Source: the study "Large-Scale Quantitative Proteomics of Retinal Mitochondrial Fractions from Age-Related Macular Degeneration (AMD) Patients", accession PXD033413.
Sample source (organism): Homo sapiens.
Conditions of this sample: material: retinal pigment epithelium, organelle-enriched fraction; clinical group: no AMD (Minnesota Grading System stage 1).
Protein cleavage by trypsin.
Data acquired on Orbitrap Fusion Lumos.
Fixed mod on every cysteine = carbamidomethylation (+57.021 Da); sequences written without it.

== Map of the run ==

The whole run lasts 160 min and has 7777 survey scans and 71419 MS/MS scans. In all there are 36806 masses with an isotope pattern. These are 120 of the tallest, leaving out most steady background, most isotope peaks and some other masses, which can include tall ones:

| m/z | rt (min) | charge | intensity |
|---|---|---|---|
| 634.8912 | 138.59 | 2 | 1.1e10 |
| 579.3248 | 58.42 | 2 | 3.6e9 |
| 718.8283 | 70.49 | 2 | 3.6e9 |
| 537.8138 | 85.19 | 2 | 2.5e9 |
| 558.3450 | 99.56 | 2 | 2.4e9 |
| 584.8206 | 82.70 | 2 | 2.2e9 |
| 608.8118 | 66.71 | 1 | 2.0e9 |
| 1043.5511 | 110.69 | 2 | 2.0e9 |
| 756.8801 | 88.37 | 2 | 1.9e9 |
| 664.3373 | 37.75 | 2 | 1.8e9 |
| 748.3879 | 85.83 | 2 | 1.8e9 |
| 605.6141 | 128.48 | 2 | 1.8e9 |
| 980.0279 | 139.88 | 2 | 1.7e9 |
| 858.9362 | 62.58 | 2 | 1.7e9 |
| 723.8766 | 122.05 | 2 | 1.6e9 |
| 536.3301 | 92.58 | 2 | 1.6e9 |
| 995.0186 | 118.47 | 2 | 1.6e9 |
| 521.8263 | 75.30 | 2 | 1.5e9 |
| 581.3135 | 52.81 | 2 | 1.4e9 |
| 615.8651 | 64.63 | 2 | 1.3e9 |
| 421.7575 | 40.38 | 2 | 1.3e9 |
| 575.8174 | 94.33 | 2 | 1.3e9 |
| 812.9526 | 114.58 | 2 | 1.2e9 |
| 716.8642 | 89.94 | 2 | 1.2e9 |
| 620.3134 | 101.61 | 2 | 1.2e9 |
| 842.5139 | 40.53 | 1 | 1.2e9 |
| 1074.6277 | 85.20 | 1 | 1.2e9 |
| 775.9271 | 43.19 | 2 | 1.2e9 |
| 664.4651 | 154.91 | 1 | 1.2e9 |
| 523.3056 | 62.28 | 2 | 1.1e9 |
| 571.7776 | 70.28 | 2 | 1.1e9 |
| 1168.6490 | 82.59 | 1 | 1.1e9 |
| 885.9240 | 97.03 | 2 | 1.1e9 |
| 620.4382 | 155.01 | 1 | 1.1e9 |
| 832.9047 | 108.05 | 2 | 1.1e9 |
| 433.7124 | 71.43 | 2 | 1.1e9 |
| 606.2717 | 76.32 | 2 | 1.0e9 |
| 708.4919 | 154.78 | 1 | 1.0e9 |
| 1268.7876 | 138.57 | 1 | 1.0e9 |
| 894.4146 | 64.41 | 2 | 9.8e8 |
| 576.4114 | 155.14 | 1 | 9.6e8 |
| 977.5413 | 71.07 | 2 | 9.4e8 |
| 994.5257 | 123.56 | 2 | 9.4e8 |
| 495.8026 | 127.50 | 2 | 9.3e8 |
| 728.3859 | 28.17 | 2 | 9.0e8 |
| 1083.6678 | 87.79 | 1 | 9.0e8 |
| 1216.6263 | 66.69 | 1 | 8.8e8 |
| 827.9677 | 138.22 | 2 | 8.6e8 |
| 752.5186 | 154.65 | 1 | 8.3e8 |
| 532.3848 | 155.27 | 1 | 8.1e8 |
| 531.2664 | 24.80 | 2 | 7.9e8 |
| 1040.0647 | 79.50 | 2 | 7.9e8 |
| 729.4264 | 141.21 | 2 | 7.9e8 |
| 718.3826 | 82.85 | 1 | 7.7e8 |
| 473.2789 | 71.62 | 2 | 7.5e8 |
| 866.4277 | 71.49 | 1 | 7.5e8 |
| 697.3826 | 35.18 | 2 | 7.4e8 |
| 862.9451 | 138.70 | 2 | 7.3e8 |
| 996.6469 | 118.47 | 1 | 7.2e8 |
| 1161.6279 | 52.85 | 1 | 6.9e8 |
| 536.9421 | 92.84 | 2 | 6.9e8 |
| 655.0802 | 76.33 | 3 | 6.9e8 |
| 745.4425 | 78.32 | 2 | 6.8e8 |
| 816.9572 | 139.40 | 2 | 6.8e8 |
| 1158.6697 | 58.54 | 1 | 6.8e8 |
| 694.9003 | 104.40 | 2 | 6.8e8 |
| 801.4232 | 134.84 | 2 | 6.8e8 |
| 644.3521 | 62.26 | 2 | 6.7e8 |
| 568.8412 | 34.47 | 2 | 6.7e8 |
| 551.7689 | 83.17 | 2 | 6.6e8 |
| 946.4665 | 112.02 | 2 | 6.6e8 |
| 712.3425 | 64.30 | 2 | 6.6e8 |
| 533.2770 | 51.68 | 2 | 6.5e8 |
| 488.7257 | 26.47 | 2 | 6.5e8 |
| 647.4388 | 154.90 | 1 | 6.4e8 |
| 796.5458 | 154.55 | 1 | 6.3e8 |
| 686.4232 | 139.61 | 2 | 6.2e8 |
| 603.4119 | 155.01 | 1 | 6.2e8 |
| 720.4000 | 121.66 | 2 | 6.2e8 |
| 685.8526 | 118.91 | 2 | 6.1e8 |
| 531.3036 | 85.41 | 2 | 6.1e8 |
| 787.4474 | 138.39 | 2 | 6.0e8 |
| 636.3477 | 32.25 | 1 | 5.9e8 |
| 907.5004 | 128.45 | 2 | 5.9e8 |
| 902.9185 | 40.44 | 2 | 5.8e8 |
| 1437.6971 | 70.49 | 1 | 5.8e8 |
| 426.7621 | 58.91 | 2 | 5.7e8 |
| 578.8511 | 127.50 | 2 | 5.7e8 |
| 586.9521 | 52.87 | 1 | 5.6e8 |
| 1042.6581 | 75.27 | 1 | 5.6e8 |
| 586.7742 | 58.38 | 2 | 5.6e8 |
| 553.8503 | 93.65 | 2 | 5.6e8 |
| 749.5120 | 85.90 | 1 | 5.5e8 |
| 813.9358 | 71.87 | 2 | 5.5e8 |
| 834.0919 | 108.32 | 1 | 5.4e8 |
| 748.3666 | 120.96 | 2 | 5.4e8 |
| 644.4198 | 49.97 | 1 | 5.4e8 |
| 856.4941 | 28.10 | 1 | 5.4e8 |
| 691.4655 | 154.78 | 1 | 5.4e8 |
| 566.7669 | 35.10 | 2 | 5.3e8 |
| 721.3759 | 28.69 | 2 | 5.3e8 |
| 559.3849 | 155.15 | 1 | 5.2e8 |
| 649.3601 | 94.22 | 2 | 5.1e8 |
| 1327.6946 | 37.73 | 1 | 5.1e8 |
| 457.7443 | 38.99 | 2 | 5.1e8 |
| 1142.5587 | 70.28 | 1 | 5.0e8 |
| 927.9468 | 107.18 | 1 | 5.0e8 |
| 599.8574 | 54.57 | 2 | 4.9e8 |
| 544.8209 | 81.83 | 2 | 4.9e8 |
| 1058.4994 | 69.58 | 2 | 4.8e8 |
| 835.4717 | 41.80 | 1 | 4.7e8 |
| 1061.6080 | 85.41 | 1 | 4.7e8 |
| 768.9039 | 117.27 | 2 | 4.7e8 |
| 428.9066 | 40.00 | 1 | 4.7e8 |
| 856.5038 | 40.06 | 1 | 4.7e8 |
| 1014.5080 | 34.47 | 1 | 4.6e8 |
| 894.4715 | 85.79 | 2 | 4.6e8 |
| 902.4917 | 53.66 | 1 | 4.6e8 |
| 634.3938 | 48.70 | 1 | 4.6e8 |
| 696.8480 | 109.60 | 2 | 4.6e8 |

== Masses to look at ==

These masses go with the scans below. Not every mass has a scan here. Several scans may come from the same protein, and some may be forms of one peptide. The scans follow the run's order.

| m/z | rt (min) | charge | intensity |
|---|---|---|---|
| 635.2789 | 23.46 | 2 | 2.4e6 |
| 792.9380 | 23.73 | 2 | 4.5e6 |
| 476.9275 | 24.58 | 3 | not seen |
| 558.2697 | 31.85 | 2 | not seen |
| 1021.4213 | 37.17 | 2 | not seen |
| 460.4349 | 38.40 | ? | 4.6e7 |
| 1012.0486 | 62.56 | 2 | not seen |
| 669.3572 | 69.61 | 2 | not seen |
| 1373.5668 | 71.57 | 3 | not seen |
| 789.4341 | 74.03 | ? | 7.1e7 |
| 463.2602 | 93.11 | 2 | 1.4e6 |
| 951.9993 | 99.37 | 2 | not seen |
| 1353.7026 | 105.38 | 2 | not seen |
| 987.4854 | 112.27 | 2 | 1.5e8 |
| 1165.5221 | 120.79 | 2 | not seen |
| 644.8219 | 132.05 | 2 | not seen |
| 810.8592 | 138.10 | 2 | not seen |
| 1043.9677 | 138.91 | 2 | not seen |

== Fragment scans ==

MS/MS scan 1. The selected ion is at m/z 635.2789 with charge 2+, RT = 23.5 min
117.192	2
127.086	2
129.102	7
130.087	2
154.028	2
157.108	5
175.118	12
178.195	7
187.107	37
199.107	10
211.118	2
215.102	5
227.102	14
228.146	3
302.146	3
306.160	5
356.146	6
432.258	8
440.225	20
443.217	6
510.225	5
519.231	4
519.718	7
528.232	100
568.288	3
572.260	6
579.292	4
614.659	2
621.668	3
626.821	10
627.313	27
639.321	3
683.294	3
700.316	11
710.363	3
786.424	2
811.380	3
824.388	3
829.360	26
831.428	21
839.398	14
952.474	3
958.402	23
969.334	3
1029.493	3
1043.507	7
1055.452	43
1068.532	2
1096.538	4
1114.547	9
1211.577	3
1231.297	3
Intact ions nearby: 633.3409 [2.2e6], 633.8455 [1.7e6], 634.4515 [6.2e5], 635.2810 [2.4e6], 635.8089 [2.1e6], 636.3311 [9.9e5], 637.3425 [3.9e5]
Rank 1: DVPEEQEHMR (almost certain)
Assigned peaks: 157.11 is y1-H2O, 175.12 is y1, 187.11 is a2, 199.11 is PE-CO internal, 215.10 is b2, 227.10 is PE internal, 306.16 is y2, 356.15 is PEE internal, 443.22 is y3, 519.23 is y8-H2O^2, 519.72 is y8-NH3^2, 528.23 is y8^2, 572.26 is y4, 683.29 is y5-NH3, 700.32 is y5, 829.36 is y6, 958.40 is y7, 1055.45 is y8
Probably mixed in: RAPDQAAEIGSR [z=2] - 228.15 is b2, 432.26 is y4, 440.23 is b4, 639.32 is b6, 831.43 is y8, 839.40 is b8, 1043.51 is y10, 1096.54 is b11, 1114.55 is y11

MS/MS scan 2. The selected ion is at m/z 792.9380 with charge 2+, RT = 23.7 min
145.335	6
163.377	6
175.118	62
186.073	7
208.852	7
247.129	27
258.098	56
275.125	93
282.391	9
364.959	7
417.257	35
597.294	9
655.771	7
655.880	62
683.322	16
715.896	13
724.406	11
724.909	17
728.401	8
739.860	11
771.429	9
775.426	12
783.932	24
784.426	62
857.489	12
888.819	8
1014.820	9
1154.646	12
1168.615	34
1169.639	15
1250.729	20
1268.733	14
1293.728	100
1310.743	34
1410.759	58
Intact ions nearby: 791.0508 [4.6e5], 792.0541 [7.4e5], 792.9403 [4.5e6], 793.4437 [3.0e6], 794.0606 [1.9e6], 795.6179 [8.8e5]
Rank 1: HHPSIRPTLEGGKR (highly likely)
Assigned peaks: 175.12 is y1, 247.13 is a2, 275.13 is b2, 417.26 is y4, 655.88 is y12^2, 715.90 is y13-NH3^2, 724.41 is y13^2, 724.91 is y13^2 M+1, 728.40 is b6, 783.93 is precursor-H2O^2, 784.43 is precursor-NH3^2, 857.49 is y8, 1168.62 is b10, 1293.73 is y12-NH3, 1310.74 is y12, 1410.76 is b13

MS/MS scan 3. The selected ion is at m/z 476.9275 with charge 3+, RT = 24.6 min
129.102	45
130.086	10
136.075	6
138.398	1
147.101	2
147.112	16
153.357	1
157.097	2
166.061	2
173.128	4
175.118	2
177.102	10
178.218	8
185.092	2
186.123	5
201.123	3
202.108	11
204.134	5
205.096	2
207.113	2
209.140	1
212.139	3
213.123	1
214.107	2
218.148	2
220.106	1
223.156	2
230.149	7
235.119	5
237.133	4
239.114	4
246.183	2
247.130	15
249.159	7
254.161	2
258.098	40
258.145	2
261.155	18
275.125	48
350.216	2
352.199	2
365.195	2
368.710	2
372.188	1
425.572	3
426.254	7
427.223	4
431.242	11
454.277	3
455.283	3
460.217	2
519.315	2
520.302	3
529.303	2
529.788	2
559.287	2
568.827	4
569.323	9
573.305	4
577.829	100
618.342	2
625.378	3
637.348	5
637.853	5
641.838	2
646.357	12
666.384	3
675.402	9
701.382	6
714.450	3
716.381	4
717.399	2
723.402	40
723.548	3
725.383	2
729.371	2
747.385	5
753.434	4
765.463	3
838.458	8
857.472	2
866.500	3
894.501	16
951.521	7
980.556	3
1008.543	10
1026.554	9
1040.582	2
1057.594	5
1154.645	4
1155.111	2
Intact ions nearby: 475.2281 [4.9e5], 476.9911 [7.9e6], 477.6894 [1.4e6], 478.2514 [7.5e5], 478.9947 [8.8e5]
Compared with scan 2, this peptide measures about 156.10 Da lighter. Recurring here: that scan's b2. Shifted by that mass, divided by the ion's charge: scan 2's y4 to 261.16 (y3 here), y8 to 701.38 (y7 here), y12 to 1154.65 (y11 here), y12^2 to 577.83 (y11^2 here), y13^2 to 646.36 (y12^2 here).
Rank 1: HHPSIRPTLEGGK (almost certain)
Assigned peaks: 129.10 is y1-H2O, 130.09 is y1-NH3, 147.11 is y1, 157.10 is PS-CO internal, 173.13 is SI-CO internal, 185.09 is PS internal, 186.12 is y2-H2O, 201.12 is SI internal, 204.13 is y2, 235.12 is HP internal, 247.13 is a2, 254.16 is RP internal, 261.16 is y3, 275.13 is b2, 372.19 is y4-H2O, 431.24 is y12^3, 454.28 is PSIR internal, 529.30 is y10^2, 568.83 is y11-H2O^2, 577.83 is y11^2, 637.35 is y12-H2O^2, 637.85 is y12-H2O^2 M+1, 641.84 is b12^2, 646.36 is y12^2, 701.38 is y7, 1057.59 is y10, 1154.65 is y11

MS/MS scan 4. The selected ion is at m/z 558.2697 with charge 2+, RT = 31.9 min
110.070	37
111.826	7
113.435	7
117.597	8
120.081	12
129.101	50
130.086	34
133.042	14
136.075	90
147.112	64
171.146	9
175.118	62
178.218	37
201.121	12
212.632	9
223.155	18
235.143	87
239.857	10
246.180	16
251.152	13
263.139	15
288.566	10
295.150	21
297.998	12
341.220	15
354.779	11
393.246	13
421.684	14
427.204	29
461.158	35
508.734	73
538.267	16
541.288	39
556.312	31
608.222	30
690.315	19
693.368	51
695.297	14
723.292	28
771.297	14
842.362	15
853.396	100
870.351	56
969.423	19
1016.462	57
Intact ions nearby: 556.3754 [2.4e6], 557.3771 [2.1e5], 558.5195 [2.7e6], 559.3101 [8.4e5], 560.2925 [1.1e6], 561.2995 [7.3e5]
Rank 1: VYCHYFVK (almost certain)
Assigned peaks: 110.07 is imm. H, 120.08 is imm. F, 129.10 is y1-H2O, 130.09 is y1-NH3, 133.04 is imm. C(cam), 136.08 is imm. Y, 147.11 is y1, 235.14 is a2, 246.18 is y2, 263.14 is b2, 393.25 is y3, 427.20 is y6^2, 461.16 is YCH internal, 508.73 is y7^2, 556.31 is y4, 608.22 is CHYF internal, 693.37 is y5, 695.30 is a5, 723.29 is b5, 842.36 is a6, 853.40 is y6, 870.35 is b6, 969.42 is b7, 1016.46 is y7

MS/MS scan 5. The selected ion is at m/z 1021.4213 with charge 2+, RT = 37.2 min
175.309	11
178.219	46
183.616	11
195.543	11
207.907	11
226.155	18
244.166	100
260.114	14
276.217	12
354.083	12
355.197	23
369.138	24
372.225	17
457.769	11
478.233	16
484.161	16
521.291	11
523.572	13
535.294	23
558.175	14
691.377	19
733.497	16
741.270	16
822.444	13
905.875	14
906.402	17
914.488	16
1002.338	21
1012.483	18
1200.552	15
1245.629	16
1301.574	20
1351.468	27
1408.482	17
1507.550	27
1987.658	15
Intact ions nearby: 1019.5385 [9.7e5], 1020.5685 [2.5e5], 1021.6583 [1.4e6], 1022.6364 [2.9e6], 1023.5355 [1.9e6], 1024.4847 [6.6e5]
Rank 1: ACHDQETCSFDGVYQPK (almost certain)
Assigned peaks: 226.16 is y2-H2O, 244.17 is y2, 355.20 is y3-NH3, 369.14 is b3, 372.23 is y3, 484.16 is b4, 535.29 is y4, 691.38 is y6, 741.27 is b6, 905.88 is y15^2, 1002.34 is b8, 1200.55 is y10, 1301.57 is y11, 1351.47 is b11, 1408.48 is b12, 1507.55 is b13

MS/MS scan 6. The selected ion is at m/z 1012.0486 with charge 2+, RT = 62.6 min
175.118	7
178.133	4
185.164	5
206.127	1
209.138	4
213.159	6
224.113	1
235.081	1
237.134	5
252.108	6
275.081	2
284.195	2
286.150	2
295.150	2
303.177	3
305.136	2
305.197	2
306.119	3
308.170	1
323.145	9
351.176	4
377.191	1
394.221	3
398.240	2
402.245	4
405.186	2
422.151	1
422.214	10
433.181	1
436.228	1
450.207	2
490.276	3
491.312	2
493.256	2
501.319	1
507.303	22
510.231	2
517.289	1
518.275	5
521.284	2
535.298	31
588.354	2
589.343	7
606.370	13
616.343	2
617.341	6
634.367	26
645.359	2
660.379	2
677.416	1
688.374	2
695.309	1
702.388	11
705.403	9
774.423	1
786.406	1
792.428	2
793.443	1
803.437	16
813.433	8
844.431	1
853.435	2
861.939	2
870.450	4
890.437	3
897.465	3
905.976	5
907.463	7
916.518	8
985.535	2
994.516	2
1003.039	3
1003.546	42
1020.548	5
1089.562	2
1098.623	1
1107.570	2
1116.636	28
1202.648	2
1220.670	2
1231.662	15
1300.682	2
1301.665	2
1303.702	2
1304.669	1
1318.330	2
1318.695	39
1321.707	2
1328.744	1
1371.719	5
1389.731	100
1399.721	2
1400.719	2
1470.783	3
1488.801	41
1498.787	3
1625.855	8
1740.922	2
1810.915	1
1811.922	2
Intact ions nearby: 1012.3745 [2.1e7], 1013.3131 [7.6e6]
Rank 1: LVANHVASDISLTGGSVVQR (almost certain)
Assigned peaks: 175.12 is y1, 185.16 is a2, 209.14 is HV-CO internal, 213.16 is b2, 224.11 is NH-CO internal, 237.13 is HV internal, 252.11 is NH internal, 284.20 is b3, 286.15 is y2-NH3, 303.18 is y2, 308.17 is HVA internal, 323.15 is ANH internal, 351.18 is NHV internal, 398.24 is b4, 402.25 is y3, 422.21 is VANH internal, 501.32 is y4, 507.30 is a5, 517.29 is b5-H2O, 518.28 is b5-NH3, 535.30 is b5, 606.37 is a6, 617.34 is b6-NH3, 634.37 is b6, 645.36 is y6, 688.37 is b7-NH3, 702.39 is y7, 705.40 is b7, 774.42 is b8-H2O, 786.41 is y8-NH3, 792.43 is b8, 803.44 is y8, 813.43 is y16^2, 861.94 is y17-NH3^2, 870.45 is y17^2, 890.44 is b9-NH3, 897.47 is y18-NH3^2, 905.98 is y18^2, 907.46 is b9, 916.52 is y9, 985.54 is y10-H2O, 1003.04 is precursor-H2O^2, 1003.55 is y10, 1020.55 is b10, 1089.56 is b11-H2O, 1098.62 is y11-H2O, 1107.57 is b11, 1116.64 is y11, 1202.65 is b12-H2O, 1220.67 is b12, 1231.66 is y12, 1300.68 is y13-H2O, 1301.67 is y13-NH3, 1303.70 is b13-H2O, 1304.67 is b13-NH3, 1318.70 is y13, 1321.71 is b13, 1371.72 is y14-H2O, 1389.73 is y14, 1470.78 is y15-H2O, 1488.80 is y15, 1625.86 is y16

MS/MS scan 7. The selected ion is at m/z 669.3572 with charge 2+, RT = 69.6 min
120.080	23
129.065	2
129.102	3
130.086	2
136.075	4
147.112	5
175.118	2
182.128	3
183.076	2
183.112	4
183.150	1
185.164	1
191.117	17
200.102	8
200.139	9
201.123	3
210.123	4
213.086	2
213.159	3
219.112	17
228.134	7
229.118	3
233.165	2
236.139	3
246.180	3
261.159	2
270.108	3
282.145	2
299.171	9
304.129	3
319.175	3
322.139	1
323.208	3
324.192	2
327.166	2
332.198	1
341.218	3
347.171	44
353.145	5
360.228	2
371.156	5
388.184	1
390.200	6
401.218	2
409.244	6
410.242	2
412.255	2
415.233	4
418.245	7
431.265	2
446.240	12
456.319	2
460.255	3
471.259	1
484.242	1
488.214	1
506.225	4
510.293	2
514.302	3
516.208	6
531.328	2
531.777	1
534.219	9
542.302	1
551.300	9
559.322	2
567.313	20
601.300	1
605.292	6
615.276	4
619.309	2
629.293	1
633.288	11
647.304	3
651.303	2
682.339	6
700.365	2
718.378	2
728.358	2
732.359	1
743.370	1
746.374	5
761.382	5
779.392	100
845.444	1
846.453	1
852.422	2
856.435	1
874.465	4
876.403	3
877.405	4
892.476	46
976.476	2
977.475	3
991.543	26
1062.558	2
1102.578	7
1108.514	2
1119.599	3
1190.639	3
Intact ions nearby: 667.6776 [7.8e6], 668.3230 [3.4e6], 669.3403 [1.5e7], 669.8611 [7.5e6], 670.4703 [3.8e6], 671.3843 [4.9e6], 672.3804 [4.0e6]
Rank 1: FAQVLPDGTYVK (almost certain)
Assigned peaks: 120.08 is imm. F, 129.10 is y1-H2O, 130.09 is y1-NH3, 136.08 is imm. Y, 147.11 is y1, 185.16 is VL-CO internal, 191.12 is a2, 200.10 is AQ internal, 200.14 is QV-CO internal, 213.09 is PD internal, 213.16 is VL internal, 219.11 is b2, 228.13 is QV internal, 246.18 is y2, 270.11 is PDG internal, 299.17 is AQV internal, 304.13 is GTY-H2O internal, 319.18 is a3, 322.14 is GTY internal, 341.22 is QVL internal, 347.17 is b3, 371.16 is PDGT internal, 390.20 is y7^2, 409.24 is y3, 412.26 is AQVL internal, 418.25 is a4, 446.24 is b4, 510.29 is y4, 531.33 is a5, 534.22 is PDGTY internal, 542.30 is b5-NH3, 551.30 is y10-H2O^2, 559.32 is b5, 567.31 is y5, 633.29 is PDGTYV internal, 682.34 is y6, 761.38 is y7-H2O, 779.39 is y7, 874.47 is y8-H2O, 892.48 is y8, 991.54 is y9, 1102.58 is y10-NH3, 1119.60 is y10, 1190.64 is y11

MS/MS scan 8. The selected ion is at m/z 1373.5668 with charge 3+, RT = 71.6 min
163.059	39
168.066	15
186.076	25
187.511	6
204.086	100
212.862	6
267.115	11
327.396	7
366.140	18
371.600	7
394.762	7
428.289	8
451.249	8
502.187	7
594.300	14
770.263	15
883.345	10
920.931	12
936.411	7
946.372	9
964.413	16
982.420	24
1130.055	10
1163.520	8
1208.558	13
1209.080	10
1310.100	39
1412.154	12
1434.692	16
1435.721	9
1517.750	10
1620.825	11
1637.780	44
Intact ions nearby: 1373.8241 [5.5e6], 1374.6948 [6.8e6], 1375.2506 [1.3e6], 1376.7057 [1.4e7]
Rank 1: MYSEGSDIVPQSN(HexNAc2Hex8)ETALHYFK (highly likely)
Assigned peaks: 168.07 is ox HexNAc-2H2O, 186.08 is ox HexNAc-H2O, 204.09 is ox HexNAc, 267.12 is a2, 366.14 is ox HexHexNAc, 594.30 is y4, 770.26 is b7, 883.35 is b8, 982.42 is b9, 1208.56 is Y0^2, 1310.10 is Y1^2, 1434.69 is y12

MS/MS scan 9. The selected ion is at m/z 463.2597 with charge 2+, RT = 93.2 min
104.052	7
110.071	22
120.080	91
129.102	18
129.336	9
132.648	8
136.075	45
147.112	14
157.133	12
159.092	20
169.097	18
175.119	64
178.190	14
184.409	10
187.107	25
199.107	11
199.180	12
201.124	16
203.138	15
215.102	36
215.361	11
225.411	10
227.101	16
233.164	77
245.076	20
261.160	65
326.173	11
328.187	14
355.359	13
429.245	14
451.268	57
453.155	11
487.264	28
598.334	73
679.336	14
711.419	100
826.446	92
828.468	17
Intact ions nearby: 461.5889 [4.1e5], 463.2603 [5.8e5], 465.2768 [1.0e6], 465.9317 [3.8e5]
Rank 1: VDLFYLR (almost certain)
Assigned peaks: 120.08 is imm. F, 136.08 is imm. Y, 175.12 is y1, 187.11 is a2, 215.10 is b2, 233.16 is LF-CO internal, 261.16 is LF internal, 328.19 is b3, 451.27 is y3, 598.33 is y4, 711.42 is y5, 826.45 is y6

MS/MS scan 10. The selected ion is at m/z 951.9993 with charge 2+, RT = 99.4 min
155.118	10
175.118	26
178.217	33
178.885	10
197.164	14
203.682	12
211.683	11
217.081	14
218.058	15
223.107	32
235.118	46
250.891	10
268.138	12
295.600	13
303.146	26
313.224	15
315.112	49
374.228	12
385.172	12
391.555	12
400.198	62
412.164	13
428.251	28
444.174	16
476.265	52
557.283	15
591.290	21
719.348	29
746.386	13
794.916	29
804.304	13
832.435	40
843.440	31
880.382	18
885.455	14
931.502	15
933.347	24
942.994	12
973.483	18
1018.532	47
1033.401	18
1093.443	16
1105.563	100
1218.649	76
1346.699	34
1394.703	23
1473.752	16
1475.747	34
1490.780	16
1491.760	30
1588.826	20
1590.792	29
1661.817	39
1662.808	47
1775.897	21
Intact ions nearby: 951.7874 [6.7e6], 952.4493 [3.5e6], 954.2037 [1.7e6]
Rank 1: KLADEQLSSVIQDMAVR (almost certain)
Assigned peaks: 175.12 is y1, 313.22 is b3, 428.25 is b4, 444.17 is ADEQ internal, 476.27 is y4, 557.28 is b5, 591.29 is y5, 719.35 is y6, 832.44 is y7, 885.46 is b8, 931.50 is y8, 942.99 is precursor-H2O^2, 1018.53 is y9, 1105.56 is y10, 1218.65 is y11, 1346.70 is y12, 1475.75 is y13, 1590.79 is y14, 1661.82 is y15, 1662.81 is y15 M+1

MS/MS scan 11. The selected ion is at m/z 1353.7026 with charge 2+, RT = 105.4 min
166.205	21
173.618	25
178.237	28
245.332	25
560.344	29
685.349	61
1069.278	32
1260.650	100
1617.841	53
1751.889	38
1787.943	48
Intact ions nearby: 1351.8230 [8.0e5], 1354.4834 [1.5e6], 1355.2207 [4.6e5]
Rank 1: SLQENIAYGLTQKPTMEEITAAAVK (about even)
Assigned peaks: 560.34 is y6, 685.35 is b6, 1260.65 is y12, 1617.84 is y15, 1787.94 is y17

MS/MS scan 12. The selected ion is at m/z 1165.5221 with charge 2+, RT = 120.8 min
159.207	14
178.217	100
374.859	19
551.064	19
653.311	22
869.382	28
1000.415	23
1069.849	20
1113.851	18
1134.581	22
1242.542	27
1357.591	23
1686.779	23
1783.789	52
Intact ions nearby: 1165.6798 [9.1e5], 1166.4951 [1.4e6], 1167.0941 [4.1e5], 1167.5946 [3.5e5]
Rank 1: MTLSNPSELDELMSEE(me)AYEK (less likely) or MTLSNPSELDELMSEEAYE(me)K (less likely)
Positional isomers that this scan does not fully resolve.
Assigned peaks (top candidate): 653.31 is y5, 869.38 is y7, 1000.42 is y8, 1242.54 is y10, 1357.59 is y11, 1783.79 is y15

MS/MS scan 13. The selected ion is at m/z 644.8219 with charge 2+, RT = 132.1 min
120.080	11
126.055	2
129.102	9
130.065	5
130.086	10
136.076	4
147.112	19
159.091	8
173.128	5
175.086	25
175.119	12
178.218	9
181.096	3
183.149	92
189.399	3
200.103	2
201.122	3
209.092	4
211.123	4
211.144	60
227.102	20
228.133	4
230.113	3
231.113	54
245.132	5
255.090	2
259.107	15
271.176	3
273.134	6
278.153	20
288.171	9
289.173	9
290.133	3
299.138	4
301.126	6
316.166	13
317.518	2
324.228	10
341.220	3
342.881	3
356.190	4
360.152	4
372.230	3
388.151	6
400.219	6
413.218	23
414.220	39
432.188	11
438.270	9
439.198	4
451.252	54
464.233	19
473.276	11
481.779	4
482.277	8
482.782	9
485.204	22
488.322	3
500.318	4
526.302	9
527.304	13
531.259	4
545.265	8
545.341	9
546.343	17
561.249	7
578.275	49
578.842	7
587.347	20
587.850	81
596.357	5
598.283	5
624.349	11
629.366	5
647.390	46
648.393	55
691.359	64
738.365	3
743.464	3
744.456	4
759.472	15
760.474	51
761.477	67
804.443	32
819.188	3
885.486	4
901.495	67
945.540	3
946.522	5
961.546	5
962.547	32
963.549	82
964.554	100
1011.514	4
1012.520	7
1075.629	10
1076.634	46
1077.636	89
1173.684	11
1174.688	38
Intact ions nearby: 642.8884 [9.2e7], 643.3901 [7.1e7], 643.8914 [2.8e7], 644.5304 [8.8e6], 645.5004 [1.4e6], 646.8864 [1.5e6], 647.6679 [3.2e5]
Rank 1: (pyro)-EFEPLLNWMK (more likely than not)
Assigned peaks: 120.08 is imm. F, 129.10 is y1-H2O, 130.09 is y1-NH3, 147.11 is y1, 159.09 is imm. W, 231.11 is a2, 259.11 is b2, 278.15 is y2, 324.23 is PLL internal, 341.22 is LLN internal, 360.15 is a3, 388.15 is b3, 438.27 is PLLN internal, 451.25 is y7^2, 464.23 is y3, 485.20 is b4, 561.25 is y4-NH3, 578.28 is y4, 598.28 is b5, 624.35 is PLLNW internal, 691.36 is y5, 804.44 is y6, 901.50 is y7, 1012.52 is y8-H2O

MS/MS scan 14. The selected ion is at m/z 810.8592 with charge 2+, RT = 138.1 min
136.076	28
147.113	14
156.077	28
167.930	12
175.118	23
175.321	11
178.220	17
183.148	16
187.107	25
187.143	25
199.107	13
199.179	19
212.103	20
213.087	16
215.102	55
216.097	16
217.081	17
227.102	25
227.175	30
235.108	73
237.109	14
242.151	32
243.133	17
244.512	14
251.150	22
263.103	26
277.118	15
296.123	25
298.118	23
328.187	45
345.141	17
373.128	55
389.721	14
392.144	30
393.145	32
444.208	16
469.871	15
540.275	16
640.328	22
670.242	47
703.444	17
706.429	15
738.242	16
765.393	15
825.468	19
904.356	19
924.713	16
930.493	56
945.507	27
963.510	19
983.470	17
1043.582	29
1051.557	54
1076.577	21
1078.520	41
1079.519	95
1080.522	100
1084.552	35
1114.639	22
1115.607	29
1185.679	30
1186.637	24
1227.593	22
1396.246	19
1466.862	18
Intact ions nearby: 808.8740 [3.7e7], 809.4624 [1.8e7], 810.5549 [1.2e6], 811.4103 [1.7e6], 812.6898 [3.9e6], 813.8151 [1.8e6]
Rank 1: unassigned

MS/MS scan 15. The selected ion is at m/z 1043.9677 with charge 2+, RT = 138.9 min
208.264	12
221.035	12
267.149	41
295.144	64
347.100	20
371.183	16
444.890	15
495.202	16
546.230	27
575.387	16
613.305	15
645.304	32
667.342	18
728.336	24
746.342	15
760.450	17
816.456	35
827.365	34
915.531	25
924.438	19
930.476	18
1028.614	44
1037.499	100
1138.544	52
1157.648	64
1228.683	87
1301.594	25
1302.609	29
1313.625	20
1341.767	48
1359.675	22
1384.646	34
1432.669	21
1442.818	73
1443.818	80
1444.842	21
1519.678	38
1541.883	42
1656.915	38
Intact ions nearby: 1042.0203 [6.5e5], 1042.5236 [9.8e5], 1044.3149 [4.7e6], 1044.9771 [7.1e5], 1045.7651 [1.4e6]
Rank 1: FFLCSMYTPICLEDYK (almost certain)
Assigned peaks: 267.15 is a2, 295.14 is b2, 613.31 is PICLE internal, 667.34 is y5, 827.37 is y6, 1037.50 is y8, 1138.54 is y9, 1301.59 is y10, 1432.67 is y11, 1519.68 is y12
Probably mixed in: KACADVTLAELVSGLEVVGR [z=2] - 546.23 is b5, 645.30 is b6, 816.46 is y8, 915.53 is y9, 930.48 is b9, 1028.61 is y10, 1157.65 is y11, 1228.68 is y12, 1341.77 is y13, 1442.82 is y14, 1541.88 is y15, 1656.92 is y16

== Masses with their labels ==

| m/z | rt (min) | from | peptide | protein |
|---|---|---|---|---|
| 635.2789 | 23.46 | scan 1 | DVPEEQEHMR | AGPAT5 |
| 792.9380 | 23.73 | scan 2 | HHPSIRPTLEGGKR | ETFDH |
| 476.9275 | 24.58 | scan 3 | HHPSIRPTLEGGK | ETFDH |
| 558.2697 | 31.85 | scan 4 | VYCHYFVK | MRPL22 |
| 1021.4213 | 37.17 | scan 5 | ACHDQETCSFDGVYQPK | ENTPD3 |
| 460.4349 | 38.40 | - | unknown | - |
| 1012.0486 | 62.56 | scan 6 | LVANHVASDISLTGGSVVQR | SEL1L |
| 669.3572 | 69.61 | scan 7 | FAQVLPDGTYVK | ACOX2 |
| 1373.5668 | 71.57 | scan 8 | MYSEGSDIVPQSN(HexNAc2Hex8)ETALHYFK | SEL1L |
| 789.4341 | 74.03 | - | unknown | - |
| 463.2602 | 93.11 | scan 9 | VDLFYLR | BTC |
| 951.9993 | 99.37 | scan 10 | KLADEQLSSVIQDMAVR | ABHD11 |
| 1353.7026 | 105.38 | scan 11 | SLQENIAYGLTQKPTMEEITAAAVK (uncertain) | TAP1, if the peptide is right |
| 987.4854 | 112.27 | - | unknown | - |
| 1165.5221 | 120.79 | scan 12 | MTLSNPSELDELMSEE(me)AYEK (only a guess) | GCSH, if the peptide is right |
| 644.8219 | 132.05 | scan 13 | (pyro)-EFEPLLNWMK (uncertain) | HSP90B1, if the peptide is right |
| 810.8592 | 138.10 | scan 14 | unknown | - |
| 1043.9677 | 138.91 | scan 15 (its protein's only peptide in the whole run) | FFLCSMYTPICLEDYK | FZD8 (rests on one peptide) |

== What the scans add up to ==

- Scans 2 and 3: 2 peptides of Electron transfer flavoprotein-ubiquinone oxidoreductase, mitochondrial (ETFDH, Q16134). These scans cover residues 345-358 of its 617 residues.
- Scans 6 and 8: 2 peptides of Protein sel-1 homolog 1 (SEL1L, Q9UBV2). These scans cover residues 320-339 and 419-439 of its 794 residues.